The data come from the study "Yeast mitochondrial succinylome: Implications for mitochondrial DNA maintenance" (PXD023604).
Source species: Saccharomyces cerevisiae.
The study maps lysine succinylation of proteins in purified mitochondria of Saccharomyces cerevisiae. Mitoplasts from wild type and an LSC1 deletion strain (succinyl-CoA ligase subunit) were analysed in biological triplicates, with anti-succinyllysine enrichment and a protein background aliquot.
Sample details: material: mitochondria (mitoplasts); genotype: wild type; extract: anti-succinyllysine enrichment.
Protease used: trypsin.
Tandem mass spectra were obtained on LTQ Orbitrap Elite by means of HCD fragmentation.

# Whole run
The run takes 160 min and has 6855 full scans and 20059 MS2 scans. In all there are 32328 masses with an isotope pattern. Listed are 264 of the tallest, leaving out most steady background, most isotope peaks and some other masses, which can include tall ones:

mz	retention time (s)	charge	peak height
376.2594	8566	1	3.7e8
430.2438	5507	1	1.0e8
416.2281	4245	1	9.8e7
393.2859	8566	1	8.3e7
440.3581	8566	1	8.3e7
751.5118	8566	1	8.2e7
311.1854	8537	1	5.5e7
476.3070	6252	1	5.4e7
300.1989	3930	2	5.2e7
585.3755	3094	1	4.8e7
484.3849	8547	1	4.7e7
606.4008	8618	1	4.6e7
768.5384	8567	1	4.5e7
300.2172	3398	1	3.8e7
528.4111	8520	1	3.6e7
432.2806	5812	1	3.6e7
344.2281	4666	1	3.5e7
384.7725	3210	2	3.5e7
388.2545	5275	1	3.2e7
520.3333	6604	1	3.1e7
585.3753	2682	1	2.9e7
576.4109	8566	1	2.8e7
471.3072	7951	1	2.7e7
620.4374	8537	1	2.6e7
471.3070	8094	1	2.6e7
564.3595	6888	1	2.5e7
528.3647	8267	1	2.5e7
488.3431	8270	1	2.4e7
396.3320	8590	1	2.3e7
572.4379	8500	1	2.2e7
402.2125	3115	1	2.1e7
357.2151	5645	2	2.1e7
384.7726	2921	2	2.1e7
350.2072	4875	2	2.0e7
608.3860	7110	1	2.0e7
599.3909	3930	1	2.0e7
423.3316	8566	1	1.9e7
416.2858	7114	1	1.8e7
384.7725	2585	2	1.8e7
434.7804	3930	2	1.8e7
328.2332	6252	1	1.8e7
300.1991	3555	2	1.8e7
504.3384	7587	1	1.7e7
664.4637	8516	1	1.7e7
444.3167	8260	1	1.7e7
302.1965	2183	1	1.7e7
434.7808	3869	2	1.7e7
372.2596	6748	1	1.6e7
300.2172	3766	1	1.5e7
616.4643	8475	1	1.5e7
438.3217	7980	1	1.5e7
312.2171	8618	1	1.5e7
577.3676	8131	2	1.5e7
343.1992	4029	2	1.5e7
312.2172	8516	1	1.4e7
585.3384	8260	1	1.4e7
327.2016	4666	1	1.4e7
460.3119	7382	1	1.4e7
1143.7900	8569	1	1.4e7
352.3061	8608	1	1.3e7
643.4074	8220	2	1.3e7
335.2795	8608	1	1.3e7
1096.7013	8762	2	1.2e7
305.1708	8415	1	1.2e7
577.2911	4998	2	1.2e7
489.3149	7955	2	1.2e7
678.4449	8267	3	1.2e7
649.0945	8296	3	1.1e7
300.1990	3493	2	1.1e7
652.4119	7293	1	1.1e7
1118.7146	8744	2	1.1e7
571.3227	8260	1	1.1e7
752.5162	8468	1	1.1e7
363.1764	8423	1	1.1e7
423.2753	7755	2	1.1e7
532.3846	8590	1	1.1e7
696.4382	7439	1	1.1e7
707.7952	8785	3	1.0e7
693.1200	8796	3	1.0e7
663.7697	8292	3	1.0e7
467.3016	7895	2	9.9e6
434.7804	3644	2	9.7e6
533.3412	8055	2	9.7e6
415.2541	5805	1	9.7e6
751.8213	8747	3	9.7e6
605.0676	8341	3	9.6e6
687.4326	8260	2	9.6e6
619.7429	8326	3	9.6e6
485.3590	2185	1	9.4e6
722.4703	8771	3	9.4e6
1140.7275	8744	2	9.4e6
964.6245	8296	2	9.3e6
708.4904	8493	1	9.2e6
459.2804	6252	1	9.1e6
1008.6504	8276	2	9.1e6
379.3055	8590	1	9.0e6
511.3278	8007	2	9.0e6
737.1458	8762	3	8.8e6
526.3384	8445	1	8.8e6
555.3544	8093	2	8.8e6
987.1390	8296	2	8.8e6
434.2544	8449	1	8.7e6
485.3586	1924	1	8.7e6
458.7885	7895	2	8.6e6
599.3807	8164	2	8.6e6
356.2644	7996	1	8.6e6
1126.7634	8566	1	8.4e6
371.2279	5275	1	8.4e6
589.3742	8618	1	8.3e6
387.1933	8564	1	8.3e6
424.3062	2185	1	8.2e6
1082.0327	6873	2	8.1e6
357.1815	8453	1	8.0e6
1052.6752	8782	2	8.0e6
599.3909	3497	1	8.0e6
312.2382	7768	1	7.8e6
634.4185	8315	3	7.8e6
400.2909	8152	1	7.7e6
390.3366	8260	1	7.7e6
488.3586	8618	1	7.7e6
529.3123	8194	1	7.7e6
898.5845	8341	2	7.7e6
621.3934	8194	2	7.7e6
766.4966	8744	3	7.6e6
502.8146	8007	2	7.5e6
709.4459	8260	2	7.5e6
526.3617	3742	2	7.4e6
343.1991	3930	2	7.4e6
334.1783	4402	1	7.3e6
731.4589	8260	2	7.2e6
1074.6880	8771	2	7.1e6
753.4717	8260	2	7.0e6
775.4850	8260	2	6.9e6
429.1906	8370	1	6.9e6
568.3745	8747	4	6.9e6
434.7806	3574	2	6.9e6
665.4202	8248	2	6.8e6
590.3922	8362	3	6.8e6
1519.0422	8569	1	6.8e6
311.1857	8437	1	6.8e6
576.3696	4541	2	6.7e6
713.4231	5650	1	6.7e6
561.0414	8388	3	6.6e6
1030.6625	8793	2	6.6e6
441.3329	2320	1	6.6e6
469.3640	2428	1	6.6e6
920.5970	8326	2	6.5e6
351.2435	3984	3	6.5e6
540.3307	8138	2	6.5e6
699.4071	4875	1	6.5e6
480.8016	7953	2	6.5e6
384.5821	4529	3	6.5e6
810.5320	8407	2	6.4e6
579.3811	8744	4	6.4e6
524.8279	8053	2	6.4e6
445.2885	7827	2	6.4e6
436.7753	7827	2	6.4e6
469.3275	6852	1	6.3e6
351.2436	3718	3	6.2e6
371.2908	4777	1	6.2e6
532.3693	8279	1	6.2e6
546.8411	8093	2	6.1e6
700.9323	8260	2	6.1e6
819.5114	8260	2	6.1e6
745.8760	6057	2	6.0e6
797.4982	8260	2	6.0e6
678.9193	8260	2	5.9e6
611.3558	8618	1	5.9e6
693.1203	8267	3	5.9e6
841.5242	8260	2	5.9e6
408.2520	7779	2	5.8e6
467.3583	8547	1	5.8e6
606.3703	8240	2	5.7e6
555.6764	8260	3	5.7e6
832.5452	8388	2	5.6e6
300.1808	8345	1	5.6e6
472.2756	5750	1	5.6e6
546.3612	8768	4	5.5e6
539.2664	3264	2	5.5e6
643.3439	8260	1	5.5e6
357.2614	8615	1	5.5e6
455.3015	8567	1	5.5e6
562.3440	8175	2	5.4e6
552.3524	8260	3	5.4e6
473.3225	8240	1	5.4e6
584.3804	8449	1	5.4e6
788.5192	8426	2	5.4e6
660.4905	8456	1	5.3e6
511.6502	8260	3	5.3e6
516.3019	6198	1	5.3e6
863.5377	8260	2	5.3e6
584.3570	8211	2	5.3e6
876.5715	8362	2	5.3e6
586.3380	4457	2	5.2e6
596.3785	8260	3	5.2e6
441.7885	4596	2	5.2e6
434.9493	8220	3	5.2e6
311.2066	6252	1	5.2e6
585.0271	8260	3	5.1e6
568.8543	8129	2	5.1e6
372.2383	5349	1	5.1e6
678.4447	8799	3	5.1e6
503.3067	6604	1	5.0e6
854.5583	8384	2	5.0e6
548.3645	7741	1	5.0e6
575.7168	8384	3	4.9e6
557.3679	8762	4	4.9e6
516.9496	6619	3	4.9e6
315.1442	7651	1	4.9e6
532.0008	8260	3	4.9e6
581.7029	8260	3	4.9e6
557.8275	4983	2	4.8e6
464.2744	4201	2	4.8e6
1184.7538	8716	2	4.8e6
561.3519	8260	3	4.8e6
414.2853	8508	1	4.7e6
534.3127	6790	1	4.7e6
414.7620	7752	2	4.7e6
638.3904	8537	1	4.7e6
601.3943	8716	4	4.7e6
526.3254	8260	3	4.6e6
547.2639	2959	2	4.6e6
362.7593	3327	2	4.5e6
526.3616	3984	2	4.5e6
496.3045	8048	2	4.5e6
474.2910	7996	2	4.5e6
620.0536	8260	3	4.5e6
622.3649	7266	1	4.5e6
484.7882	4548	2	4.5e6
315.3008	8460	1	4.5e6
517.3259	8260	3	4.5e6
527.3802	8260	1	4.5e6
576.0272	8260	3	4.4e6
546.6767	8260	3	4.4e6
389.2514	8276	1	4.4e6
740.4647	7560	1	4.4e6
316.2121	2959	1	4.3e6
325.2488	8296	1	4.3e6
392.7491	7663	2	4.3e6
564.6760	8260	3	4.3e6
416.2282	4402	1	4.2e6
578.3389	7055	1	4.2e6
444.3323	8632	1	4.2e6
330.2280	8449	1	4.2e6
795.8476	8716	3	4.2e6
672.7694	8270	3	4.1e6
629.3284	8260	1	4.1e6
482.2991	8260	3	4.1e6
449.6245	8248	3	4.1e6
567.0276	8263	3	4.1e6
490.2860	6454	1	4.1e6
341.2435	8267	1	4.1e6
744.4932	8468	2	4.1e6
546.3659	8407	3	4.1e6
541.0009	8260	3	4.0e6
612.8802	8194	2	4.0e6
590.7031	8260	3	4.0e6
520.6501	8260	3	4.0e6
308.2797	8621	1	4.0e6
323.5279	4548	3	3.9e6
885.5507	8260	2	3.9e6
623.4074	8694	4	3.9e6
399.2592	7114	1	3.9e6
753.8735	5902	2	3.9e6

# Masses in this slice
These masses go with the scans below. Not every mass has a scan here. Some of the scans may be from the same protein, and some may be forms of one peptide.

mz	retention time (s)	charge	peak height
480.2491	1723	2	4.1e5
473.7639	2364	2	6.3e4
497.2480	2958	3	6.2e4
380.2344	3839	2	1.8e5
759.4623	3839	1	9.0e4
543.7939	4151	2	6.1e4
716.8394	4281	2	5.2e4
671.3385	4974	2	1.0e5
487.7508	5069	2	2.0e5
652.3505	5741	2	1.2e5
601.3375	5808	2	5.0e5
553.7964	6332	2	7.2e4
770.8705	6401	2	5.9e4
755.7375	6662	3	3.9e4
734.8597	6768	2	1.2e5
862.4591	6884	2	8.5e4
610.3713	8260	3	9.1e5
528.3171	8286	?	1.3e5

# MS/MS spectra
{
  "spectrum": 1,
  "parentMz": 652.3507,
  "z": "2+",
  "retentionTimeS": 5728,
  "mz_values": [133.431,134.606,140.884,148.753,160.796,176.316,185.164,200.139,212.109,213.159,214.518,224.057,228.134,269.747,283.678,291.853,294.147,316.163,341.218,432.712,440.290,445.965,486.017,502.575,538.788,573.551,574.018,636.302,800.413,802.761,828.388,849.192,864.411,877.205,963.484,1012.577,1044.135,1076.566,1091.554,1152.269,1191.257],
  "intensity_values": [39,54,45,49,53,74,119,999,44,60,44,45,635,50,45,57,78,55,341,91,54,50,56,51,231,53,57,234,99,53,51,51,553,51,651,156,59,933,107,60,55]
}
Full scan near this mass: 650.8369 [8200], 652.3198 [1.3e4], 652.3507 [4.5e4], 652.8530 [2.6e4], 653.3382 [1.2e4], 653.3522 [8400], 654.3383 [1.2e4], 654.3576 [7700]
Best candidate: NILVK[+100.0160]NDLM[+15.9949]K
Reliability: 99%
Other contenders: none close
Source protein: Mitochondrial oxaloacetate transport protein (OAC1, P32332)
Ions assigned: {"int LV-28": 185.164, "a2": 200.139, "int LV": 213.159, "b2": 228.134, "y2": 294.147, "b3": 341.218, "y6^2": 432.712, "b4": 440.290, "y8^2": 538.788, "y5": 636.302, "y6-64": 800.413, "y6": 864.411, "y7": 963.484, "y8": 1076.566}

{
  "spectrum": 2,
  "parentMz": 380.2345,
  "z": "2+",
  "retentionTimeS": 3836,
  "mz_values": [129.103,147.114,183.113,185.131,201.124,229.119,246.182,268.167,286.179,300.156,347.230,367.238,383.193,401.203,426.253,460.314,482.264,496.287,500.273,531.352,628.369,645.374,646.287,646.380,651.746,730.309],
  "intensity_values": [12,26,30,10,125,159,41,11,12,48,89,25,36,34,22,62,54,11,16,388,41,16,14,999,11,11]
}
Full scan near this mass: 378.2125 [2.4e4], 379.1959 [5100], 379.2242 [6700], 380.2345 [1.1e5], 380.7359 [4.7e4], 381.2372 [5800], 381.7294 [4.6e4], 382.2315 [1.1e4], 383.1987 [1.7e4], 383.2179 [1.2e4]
Best candidate: IDAITVK
Reliability: 99%
Other contenders: none close
Source protein: Cytochrome b-c1 complex subunit 1, mitochondrial (COR1, P07256)
Ions assigned: {"y1-18": 129.103, "y1": 147.114, "int AI": 185.131, "a2": 201.124, "b2": 229.119, "y2": 246.182, "int AIT-18": 268.167, "int AIT": 286.179, "b3": 300.156, "y3": 347.230, "int DAIT": 401.203, "y4": 460.314, "y5": 531.352, "y6-18": 628.369, "y6": 646.380}

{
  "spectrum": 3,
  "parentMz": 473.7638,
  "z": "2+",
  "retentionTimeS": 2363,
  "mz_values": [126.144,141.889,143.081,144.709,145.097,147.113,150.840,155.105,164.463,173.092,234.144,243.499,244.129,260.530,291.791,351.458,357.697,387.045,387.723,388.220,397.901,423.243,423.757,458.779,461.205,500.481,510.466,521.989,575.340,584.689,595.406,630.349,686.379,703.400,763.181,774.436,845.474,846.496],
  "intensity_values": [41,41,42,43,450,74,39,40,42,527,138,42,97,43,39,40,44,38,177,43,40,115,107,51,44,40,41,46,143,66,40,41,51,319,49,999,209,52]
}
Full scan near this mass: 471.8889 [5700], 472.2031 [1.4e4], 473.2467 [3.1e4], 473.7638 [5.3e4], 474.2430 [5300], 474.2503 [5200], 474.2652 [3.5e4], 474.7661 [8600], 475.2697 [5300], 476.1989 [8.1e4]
Best candidate: TAAQK[+100.0160]ISK
Reliability: 98%
Other contenders: none close
Source protein: Mitochondrial oxaloacetate transport protein (OAC1, P32332)
Ions assigned: {"int AA": 143.081, "a2": 145.097, "y1": 147.113, "b2": 173.092, "y2": 234.144, "b3": 244.129, "y6^2": 387.723, "y7^2": 423.243, "y4": 575.340, "y5-17": 686.379, "y5": 703.400, "y6": 774.436, "y7": 845.474}

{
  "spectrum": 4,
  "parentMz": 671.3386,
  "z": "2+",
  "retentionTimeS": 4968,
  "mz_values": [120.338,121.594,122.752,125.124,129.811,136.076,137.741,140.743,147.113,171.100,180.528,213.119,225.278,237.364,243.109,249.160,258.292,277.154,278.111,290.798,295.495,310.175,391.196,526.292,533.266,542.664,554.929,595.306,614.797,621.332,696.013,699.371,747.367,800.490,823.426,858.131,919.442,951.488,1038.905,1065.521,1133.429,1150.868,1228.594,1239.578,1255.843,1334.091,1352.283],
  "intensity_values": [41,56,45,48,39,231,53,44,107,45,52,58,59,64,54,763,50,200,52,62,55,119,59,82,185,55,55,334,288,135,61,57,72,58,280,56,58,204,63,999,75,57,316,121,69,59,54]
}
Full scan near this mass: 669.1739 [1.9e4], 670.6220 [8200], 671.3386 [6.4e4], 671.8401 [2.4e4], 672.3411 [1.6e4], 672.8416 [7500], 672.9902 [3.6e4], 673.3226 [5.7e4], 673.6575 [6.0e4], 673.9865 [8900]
Best candidate: IYNQK[+100.0160]GDLYK
Reliability: 99%
Other contenders: none close
Source protein: Mitochondrial oxaloacetate transport protein (OAC1, P32332)
Ions assigned: {"imm(Y)": 136.076, "y1": 147.113, "int NQ": 243.109, "a2": 249.160, "b2": 277.154, "y2": 310.175, "b3": 391.196, "y8^2": 533.266, "y5": 595.306, "y9^2": 614.797, "b5": 747.367, "y6": 823.426, "y7": 951.488, "y8": 1065.521, "y9": 1228.594}

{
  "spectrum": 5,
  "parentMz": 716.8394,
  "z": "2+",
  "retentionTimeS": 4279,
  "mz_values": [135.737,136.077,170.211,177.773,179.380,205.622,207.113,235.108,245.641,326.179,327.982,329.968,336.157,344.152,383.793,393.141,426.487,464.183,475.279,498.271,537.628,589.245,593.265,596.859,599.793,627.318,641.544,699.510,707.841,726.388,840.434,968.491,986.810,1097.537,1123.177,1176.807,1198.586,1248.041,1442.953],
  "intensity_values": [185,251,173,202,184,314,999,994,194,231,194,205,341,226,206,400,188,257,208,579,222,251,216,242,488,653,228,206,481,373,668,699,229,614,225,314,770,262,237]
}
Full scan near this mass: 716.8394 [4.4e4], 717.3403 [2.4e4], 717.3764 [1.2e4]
Best candidate: AYTEQNVETAHVA
Reliability: 99%
Other contenders: none close
Source protein: ATP synthase subunit H, mitochondrial (ATP14, Q12349)
Ions assigned: {"imm(Y)": 136.077, "a2": 207.113, "b2": 235.108, "b3": 336.157, "y5": 498.271, "b5": 593.265, "y11^2": 599.793, "y6": 627.318, "precursor-18^2": 707.841, "y7": 726.388, "y8": 840.434, "y9": 968.491, "y10": 1097.537, "y11": 1198.586}

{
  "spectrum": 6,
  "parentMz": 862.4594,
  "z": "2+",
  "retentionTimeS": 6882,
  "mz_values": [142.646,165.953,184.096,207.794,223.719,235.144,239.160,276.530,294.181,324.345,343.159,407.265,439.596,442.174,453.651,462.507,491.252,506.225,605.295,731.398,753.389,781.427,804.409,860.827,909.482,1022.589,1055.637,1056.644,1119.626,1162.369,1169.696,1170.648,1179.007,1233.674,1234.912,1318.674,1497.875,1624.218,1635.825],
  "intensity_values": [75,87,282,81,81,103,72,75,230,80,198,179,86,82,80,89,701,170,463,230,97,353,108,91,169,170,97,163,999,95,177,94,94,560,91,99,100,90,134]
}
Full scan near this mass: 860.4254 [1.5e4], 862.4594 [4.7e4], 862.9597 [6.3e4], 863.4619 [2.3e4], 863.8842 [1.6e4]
Best candidate: VYK[+100.0160]NPIQGM[+15.9949]AVIFK
Reliability: 99%
Other contenders: none close
Source protein: Mitochondrial oxaloacetate transport protein (OAC1, P32332)
Ions assigned: {"a2": 235.144, "y2": 294.181, "int K[+100.0160]N": 343.159, "y3": 407.265, "b3": 491.252, "int YK[+100.0160]N": 506.225, "b4": 605.295, "y12^2": 731.398, "y7": 781.427, "y13-17^2": 804.409, "y8": 909.482, "y9": 1022.589, "y10": 1119.626, "y11": 1233.674}

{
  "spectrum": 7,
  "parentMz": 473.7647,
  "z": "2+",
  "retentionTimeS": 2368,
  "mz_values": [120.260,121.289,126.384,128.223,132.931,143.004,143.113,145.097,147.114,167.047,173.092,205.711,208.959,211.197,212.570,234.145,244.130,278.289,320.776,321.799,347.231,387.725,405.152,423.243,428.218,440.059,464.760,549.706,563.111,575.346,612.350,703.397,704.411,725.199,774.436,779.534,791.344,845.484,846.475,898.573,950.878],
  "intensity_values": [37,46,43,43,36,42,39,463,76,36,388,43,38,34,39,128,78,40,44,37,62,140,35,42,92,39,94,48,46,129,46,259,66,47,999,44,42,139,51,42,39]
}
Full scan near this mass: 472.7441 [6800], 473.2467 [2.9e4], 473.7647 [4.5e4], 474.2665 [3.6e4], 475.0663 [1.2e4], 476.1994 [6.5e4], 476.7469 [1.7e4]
The same precursor as scan 3 and at about the same time. Shared peaks include that scan's y1, y2, y4, y5, y6, y6^2, y7 and y7^2.
Best candidate: TAAQK[+100.0160]ISK
Reliability: 99%
Other contenders: none close
Source protein: Mitochondrial oxaloacetate transport protein (OAC1, P32332)
Ions assigned: {"a2": 145.097, "y1": 147.114, "b2": 173.092, "y2": 234.145, "b3": 244.130, "y3": 347.231, "y6^2": 387.725, "y7^2": 423.243, "int AQK[+100.0160]": 428.218, "precursor-18^2": 464.760, "y4": 575.346, "y5": 703.397, "y6": 774.436, "y7": 845.484}

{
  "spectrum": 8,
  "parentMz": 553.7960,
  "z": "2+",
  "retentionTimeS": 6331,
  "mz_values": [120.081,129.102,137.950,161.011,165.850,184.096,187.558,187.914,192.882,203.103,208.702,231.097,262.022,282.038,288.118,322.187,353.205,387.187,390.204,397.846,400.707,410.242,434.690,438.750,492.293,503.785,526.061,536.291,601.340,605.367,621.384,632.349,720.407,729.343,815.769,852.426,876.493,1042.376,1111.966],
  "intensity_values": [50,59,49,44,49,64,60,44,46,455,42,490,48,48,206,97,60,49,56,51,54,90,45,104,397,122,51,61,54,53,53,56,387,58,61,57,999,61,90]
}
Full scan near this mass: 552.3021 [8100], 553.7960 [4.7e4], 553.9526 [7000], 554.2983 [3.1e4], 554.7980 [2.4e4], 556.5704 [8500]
Best candidate: TEGVK[+100.0160]GLFR
Reliability: 99%
Other contenders: none close
Source protein: Mitochondrial oxaloacetate transport protein (OAC1, P32332)
Ions assigned: {"imm(F)": 120.081, "a2": 203.103, "b2": 231.097, "b3": 288.118, "y2": 322.187, "b4": 387.187, "y6^2": 410.242, "y7^2": 438.750, "y4": 492.293, "y5": 720.407, "y7": 876.493}

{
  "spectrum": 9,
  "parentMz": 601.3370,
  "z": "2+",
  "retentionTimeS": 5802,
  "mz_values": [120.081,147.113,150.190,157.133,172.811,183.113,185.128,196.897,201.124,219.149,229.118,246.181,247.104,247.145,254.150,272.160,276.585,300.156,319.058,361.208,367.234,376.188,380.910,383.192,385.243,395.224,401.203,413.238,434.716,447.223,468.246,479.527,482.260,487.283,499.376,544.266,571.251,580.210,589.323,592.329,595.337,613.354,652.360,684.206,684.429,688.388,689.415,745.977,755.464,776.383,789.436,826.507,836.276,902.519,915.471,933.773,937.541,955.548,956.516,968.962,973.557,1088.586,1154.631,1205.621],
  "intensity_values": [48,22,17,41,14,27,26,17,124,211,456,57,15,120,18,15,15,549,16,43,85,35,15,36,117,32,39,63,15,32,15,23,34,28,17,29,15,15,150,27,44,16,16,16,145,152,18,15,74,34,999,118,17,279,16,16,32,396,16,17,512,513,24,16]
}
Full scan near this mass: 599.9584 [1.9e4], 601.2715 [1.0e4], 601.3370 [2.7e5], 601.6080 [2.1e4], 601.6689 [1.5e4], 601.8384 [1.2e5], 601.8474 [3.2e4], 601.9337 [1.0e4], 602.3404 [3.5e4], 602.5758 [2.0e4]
Compared with scan 2, this peptide measures about 442.20 Da heavier. Recurring here: scan 2's b2, b3, y1 and y2. Moved by the same mass: that scan's y3 to 789.436 (y6 here), y4 to 902.519 (y7 here), y5 to 973.557 (y8 here), y6 to 1088.586 (y9 here).
Best candidate: IDAITVK[+100.0160]DVK
Reliability: 99%
Other contenders: none close
Source protein: Cytochrome b-c1 complex subunit 1, mitochondrial (COR1, P07256)
Ions assigned: {"y1": 147.113, "int AI-28": 157.133, "int AI": 185.128, "a2": 201.124, "b2": 229.118, "y2": 246.181, "a3": 272.160, "b3": 300.156, "y3": 361.208, "a4": 385.243, "y6^2": 395.224, "int DAIT": 401.203, "b4": 413.238, "y8^2": 487.283, "y4": 589.323, "precursor-18^2": 592.329, "b6-18": 595.337, "b6": 613.354, "y5": 688.388, "y6": 789.436, "y7": 902.519, "y8-18": 955.548, "y8": 973.557, "y9": 1088.586}

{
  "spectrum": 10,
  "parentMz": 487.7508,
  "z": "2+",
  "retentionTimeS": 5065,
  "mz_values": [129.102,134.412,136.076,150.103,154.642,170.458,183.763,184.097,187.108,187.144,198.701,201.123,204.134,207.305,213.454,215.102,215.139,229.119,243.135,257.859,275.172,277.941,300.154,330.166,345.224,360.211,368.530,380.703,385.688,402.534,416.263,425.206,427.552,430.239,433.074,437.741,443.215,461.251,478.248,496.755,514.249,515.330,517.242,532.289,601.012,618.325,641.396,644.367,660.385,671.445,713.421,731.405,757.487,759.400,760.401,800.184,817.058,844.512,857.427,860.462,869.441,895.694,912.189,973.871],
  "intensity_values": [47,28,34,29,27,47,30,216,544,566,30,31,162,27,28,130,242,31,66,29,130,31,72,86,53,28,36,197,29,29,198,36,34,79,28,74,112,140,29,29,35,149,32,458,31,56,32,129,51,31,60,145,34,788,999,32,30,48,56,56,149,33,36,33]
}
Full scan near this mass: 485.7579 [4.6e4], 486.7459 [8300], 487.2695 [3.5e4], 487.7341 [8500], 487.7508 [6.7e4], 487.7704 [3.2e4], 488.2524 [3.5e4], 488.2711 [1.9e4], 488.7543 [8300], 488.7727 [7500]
Best candidate: DVK[+100.0160]AWAGK
Reliability: 99%
Other contenders: none close
Source protein: Cytochrome b-c1 complex subunit 1, mitochondrial (COR1, P07256)
Ions assigned: {"y1-18": 129.102, "a2": 187.108, "y2": 204.134, "b2": 215.102, "y3": 275.172, "int K[+100.0160]A": 300.154, "y6^2": 380.703, "b3-18": 425.206, "y7^2": 430.239, "b3": 443.215, "y4": 461.251, "b4": 514.249, "y5": 532.289, "y6": 760.401}

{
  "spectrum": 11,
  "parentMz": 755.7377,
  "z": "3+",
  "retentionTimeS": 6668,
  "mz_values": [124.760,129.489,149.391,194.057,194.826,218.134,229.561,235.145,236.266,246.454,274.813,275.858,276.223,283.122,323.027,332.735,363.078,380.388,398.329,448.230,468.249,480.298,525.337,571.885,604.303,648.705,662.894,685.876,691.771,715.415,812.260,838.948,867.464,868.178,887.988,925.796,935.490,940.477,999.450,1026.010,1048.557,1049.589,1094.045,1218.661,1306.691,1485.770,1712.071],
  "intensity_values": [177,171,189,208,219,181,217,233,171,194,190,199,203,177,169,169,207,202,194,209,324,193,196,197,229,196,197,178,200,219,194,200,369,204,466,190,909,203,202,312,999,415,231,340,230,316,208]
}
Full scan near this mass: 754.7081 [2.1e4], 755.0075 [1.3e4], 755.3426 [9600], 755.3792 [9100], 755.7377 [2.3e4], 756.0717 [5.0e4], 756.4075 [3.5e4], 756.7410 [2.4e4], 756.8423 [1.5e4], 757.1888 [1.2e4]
Best candidate: VYKNPIQGM[+15.9949]AVIFKNEGIK[+100.0160]
Reliability: 35%
Other contenders: VYKNPIQGM[+15.9949]AVIFK[+100.0160]NEGIK (10%)
The peaks do not settle the modification site.
Source protein: Mitochondrial oxaloacetate transport protein (OAC1, P32332), if the peptide is right
Ions assigned, taking the likeliest candidate: {"a2": 235.145, "y7^2": 468.249, "b6": 715.415, "y7": 935.490, "y8": 1048.557, "y10": 1218.661}

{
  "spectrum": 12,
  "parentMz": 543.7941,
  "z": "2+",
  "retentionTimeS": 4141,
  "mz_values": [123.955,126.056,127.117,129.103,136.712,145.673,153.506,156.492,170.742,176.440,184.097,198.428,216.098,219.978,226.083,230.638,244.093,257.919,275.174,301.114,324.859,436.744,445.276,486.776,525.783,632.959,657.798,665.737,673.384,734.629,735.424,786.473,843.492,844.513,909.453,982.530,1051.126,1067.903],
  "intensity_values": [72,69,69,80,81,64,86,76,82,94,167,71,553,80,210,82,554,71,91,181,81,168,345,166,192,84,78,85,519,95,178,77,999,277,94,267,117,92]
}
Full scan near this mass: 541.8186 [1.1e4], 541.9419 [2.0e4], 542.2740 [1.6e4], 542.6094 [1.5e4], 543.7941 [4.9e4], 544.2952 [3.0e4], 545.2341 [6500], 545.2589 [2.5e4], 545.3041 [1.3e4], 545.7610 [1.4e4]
Best candidate: NEGIK[+100.0160]GLQK
Reliability: 99%
Other contenders: none close
Source protein: Mitochondrial oxaloacetate transport protein (OAC1, P32332)
Ions assigned: {"y1-18": 129.103, "a2": 216.098, "b2-18": 226.083, "b2": 244.093, "y2": 275.174, "b3": 301.114, "y4": 445.276, "y8^2": 486.776, "y5": 673.384, "y6": 786.473, "y7": 843.492}

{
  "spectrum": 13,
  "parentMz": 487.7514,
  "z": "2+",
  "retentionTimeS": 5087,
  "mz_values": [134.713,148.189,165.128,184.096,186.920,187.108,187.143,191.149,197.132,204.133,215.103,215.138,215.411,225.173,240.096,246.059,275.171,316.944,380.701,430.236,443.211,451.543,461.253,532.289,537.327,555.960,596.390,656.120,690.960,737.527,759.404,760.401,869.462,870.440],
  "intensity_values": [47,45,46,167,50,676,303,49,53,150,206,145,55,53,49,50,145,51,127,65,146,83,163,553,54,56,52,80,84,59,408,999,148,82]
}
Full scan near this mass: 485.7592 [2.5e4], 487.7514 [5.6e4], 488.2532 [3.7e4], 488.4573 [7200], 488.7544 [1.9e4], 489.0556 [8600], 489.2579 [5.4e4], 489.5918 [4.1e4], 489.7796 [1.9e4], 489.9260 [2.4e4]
The same precursor as scan 10 and at about the same time. Shared peaks include that scan's b3, y2, y3, y4, y5, y6, y6^2 and y7^2.
Best candidate: DVK[+100.0160]AWAGK
Reliability: 99%
Other contenders: none close
Source protein: Cytochrome b-c1 complex subunit 1, mitochondrial (COR1, P07256)
Ions assigned: {"a2": 187.108, "y2": 204.133, "b2": 215.103, "y3": 275.171, "y6^2": 380.701, "y7^2": 430.236, "b3": 443.211, "y4": 461.253, "y5": 532.289, "y6": 760.401}

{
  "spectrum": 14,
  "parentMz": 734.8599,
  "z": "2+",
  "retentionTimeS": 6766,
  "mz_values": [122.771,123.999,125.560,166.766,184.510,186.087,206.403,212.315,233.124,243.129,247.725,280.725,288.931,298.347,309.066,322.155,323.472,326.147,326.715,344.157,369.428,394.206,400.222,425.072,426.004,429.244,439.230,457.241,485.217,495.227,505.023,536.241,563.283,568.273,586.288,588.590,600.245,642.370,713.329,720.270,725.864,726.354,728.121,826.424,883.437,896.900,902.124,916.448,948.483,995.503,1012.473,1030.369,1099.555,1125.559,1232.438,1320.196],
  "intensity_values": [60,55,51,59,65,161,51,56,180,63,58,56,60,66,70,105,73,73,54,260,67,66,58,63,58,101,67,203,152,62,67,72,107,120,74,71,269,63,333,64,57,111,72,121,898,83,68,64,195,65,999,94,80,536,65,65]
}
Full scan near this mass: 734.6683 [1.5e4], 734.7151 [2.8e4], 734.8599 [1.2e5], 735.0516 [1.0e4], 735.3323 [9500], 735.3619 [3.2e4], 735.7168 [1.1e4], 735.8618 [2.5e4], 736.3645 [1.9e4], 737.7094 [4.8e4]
Best candidate: GTGQIEGLLDYM[+15.9949]R
Reliability: 99%
Other contenders: none close
Source protein: Cytochrome b-c1 complex subunit 1, mitochondrial (COR1, P07256)
Ions assigned: {"int GQ": 186.087, "y2": 322.155, "b4-18": 326.147, "b4": 344.157, "int TGQI": 400.222, "a5": 429.244, "b5-18": 439.230, "b5": 457.241, "y3": 485.217, "y9^2": 563.283, "b6-18": 568.273, "b6": 586.288, "y4": 600.245, "y5": 713.329, "precursor-17^2": 726.354, "y7": 883.437, "y8-64": 948.483, "y8": 1012.473, "y9": 1125.559}

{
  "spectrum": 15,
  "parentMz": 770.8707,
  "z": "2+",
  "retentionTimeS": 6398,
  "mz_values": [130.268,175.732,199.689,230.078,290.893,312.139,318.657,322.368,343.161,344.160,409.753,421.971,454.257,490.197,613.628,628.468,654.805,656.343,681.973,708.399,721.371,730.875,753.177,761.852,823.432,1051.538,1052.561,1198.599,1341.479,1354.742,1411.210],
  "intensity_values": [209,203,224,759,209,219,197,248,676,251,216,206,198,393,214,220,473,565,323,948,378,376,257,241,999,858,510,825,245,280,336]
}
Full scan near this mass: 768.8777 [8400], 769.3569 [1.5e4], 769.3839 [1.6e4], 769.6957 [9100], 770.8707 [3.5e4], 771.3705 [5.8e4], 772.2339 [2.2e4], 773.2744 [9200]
Best candidate: NDLM[+15.9949]K[+100.0160]DGPALHLT
Reliability: 90%
Other contenders: none close
Source protein: Mitochondrial oxaloacetate transport protein (OAC1, P32332)
Ions assigned: {"b2": 230.078, "b3": 343.161, "b4": 490.197, "b11^2": 654.805, "y11^2": 656.343, "y7": 708.399, "precursor-18^2": 761.852, "y8": 823.432, "y9": 1051.538, "y10": 1198.599}

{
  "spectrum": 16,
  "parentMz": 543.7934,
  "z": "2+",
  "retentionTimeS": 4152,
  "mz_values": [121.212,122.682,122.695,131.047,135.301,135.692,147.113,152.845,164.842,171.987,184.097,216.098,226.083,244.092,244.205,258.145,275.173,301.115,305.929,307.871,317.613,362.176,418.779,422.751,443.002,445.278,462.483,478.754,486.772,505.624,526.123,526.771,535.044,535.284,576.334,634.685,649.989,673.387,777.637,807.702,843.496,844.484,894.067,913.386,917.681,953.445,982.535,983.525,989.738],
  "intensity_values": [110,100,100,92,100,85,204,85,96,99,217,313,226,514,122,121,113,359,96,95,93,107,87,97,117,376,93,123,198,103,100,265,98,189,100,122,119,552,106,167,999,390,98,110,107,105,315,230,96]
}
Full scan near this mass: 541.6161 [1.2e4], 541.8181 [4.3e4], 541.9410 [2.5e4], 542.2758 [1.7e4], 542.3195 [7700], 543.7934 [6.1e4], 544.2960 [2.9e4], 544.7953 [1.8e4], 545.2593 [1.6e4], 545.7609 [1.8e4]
Same precursor as scan 12 and at about the same time. Recurring here: scan 12's b2, b3, y2, y4, y5, y7 and y8^2.
Best candidate: NEGIK[+100.0160]GLQK
Reliability: 99%
Other contenders: none close
Source protein: Mitochondrial oxaloacetate transport protein (OAC1, P32332)
Ions assigned: {"y1": 147.113, "a2": 216.098, "b2-18": 226.083, "b2": 244.092, "y2-17": 258.145, "y2": 275.173, "b3": 301.115, "y4": 445.278, "y8^2": 486.772, "precursor-17^2": 535.284, "y5": 673.387, "y7": 843.496}

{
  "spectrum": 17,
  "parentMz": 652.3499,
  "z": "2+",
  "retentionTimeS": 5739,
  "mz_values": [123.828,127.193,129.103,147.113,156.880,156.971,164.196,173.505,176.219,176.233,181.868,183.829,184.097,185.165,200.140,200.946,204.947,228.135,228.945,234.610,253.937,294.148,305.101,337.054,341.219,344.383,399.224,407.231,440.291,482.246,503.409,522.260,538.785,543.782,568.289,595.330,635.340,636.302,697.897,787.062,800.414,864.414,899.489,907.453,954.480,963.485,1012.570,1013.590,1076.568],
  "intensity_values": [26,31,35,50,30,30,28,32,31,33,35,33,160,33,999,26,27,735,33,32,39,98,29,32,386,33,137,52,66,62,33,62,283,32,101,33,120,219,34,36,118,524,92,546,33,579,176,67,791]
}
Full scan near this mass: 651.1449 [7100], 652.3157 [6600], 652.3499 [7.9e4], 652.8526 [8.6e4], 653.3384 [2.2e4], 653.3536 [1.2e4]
Same precursor as scan 1 and at about the same time. The peaks in common include that scan's b3, b4, y2, y5, y6, y7, y8 and y8^2.
Best candidate: NILVK[+100.0160]NDLM[+15.9949]K
Reliability: 99%
Other contenders: none close
Source protein: Mitochondrial oxaloacetate transport protein (OAC1, P32332)
Ions assigned: {"y1-18": 129.103, "y1": 147.113, "a2": 200.140, "b2": 228.135, "y2": 294.148, "b3": 341.219, "y3": 407.231, "b4": 440.291, "y7^2": 482.246, "y4": 522.260, "y8^2": 538.785, "y9^2": 595.330, "y5": 636.302, "y6-64": 800.414, "y6": 864.414, "y7-64": 899.489, "y7": 963.485, "y8-64": 1012.570, "y8": 1076.568}

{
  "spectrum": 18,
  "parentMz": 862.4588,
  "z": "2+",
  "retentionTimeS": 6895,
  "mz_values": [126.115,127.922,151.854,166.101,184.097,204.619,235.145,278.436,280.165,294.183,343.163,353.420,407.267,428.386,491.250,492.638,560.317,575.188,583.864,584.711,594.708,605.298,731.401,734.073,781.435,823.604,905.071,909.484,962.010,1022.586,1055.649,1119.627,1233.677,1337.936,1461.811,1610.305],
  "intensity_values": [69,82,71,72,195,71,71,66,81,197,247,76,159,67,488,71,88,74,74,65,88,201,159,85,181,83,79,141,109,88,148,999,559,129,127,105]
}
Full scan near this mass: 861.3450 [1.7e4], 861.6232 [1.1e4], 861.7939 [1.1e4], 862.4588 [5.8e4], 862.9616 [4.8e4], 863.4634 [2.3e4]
Same precursor as scan 6 and at about the same time. Recurring here: that scan's y2, y3, y7, y8, y9, y10, y11 and y12^2.
Best candidate: VYK[+100.0160]NPIQGM[+15.9949]AVIFK
Reliability: 99%
Other contenders: none close
Source protein: Mitochondrial oxaloacetate transport protein (OAC1, P32332)
Ions assigned: {"a2": 235.145, "y2": 294.183, "int K[+100.0160]N": 343.163, "y3": 407.267, "b3": 491.250, "y10^2": 560.317, "b4": 605.298, "y12^2": 731.401, "y7": 781.435, "y8": 909.484, "y9": 1022.586, "y10": 1119.627, "y11": 1233.677, "y12": 1461.811}

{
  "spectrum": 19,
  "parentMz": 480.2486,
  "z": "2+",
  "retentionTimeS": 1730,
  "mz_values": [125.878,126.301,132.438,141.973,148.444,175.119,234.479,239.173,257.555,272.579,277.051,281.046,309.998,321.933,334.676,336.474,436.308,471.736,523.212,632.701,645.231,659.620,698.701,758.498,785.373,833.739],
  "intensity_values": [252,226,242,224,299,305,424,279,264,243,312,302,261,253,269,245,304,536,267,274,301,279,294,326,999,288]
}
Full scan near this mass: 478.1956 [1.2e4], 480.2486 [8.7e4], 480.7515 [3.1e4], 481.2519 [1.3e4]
Best candidate: no confident match

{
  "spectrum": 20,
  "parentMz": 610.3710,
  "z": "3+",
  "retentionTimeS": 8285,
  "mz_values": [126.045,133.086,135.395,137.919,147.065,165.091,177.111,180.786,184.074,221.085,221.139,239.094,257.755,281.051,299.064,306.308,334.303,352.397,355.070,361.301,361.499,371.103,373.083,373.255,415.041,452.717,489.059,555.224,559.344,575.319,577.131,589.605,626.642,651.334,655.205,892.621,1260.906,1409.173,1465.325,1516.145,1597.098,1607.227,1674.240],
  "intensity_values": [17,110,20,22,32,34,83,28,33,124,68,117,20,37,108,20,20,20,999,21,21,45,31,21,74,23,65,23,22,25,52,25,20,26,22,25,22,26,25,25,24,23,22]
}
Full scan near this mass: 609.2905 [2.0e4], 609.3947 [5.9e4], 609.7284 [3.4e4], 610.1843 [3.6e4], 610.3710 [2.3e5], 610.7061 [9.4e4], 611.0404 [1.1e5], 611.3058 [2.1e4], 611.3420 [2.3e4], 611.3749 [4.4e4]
Best candidate: no confident match

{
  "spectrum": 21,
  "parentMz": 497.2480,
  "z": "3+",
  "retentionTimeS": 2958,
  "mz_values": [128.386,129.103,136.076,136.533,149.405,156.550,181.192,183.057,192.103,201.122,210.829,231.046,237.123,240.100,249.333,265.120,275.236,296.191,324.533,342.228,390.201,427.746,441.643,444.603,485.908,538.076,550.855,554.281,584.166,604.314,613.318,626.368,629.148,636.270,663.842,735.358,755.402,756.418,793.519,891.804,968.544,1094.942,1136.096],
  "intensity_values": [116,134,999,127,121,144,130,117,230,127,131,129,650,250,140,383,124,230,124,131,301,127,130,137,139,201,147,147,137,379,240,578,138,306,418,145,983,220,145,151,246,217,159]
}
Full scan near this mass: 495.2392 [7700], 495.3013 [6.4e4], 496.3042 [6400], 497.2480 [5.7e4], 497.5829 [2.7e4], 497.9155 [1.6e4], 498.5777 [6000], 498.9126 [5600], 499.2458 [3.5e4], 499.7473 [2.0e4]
Best candidate: YTEQNVETAHVAK
Reliability: 80%
Other contenders: none close
Source protein: ATP synthase subunit H, mitochondrial (ATP14, Q12349), if the peptide is right
Ions assigned: {"y1-18": 129.103, "imm(Y)": 136.076, "y2-17": 201.122, "a2": 237.123, "b2": 265.120, "y8^2": 427.746, "y11-18^2": 604.314, "y11^2": 613.318, "y6": 626.368, "b5": 636.270, "y12^2": 663.842}

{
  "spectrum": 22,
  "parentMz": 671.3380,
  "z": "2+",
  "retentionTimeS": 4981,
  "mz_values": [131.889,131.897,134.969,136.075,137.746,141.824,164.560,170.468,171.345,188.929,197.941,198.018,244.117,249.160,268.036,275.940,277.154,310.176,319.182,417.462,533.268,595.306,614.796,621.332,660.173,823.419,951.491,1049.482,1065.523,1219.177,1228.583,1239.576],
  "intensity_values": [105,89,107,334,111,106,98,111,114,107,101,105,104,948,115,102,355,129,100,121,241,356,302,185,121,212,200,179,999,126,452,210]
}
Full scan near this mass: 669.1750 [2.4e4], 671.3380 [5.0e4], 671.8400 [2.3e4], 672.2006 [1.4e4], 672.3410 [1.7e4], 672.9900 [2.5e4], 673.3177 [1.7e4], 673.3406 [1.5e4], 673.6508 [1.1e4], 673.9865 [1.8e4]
Same precursor as scan 4 and at about the same time. Shared peaks include scan 4's b2, y2, y5, y6, y8, y8^2, y9 and y9^2.
Best candidate: IYNQK[+100.0160]GDLYK
Reliability: 99%
Other contenders: none close
Source protein: Mitochondrial oxaloacetate transport protein (OAC1, P32332)
Ions assigned: {"imm(Y)": 136.075, "a2": 249.160, "b2": 277.154, "y2": 310.176, "y8^2": 533.268, "y5": 595.306, "y9^2": 614.796, "y6": 823.419, "y8": 1065.523, "y9": 1228.583}

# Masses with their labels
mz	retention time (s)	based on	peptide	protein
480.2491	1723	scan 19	no label	-
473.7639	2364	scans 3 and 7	TAAQK[+100.0160]ISK	OAC1
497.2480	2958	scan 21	YTEQNVETAHVAK (uncertain)	ATP14, if the peptide is right
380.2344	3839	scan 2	IDAITVK	COR1
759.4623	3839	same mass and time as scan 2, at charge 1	IDAITVK	COR1
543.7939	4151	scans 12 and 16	NEGIK[+100.0160]GLQK	OAC1
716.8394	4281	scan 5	AYTEQNVETAHVA	ATP14
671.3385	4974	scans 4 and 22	IYNQK[+100.0160]GDLYK	OAC1
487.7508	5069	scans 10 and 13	DVK[+100.0160]AWAGK	COR1
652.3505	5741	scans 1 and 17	NILVK[+100.0160]NDLM[+15.9949]K	OAC1
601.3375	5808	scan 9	IDAITVK[+100.0160]DVK	COR1
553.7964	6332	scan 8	TEGVK[+100.0160]GLFR	OAC1
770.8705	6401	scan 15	NDLM[+15.9949]K[+100.0160]DGPALHLT	OAC1
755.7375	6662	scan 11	VYKNPIQGM[+15.9949]AVIFKNEGIK[+100.0160] (only a guess)	OAC1, if the peptide is right
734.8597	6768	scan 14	GTGQIEGLLDYM[+15.9949]R	COR1
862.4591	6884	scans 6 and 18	VYK[+100.0160]NPIQGM[+15.9949]AVIFK	OAC1
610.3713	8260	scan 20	no label	-
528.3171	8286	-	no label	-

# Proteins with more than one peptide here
- Scans 1, 3, 4, 6, 7, 8, 12, 15, 16, 17, 18 and 22: 7 peptides of Mitochondrial oxaloacetate transport protein (OAC1, P32332). These scans cover residues 15-22, 63-85, 184-192, 217-234 and 257-266 of its 324 residues. Scan 11 may belong here too.
- Scans 2, 9, 10, 13 and 14: 4 peptides of Cytochrome b-c1 complex subunit 1, mitochondrial (COR1, P07256). These scans cover residues 410-424 and 435-447 of its 457 residues.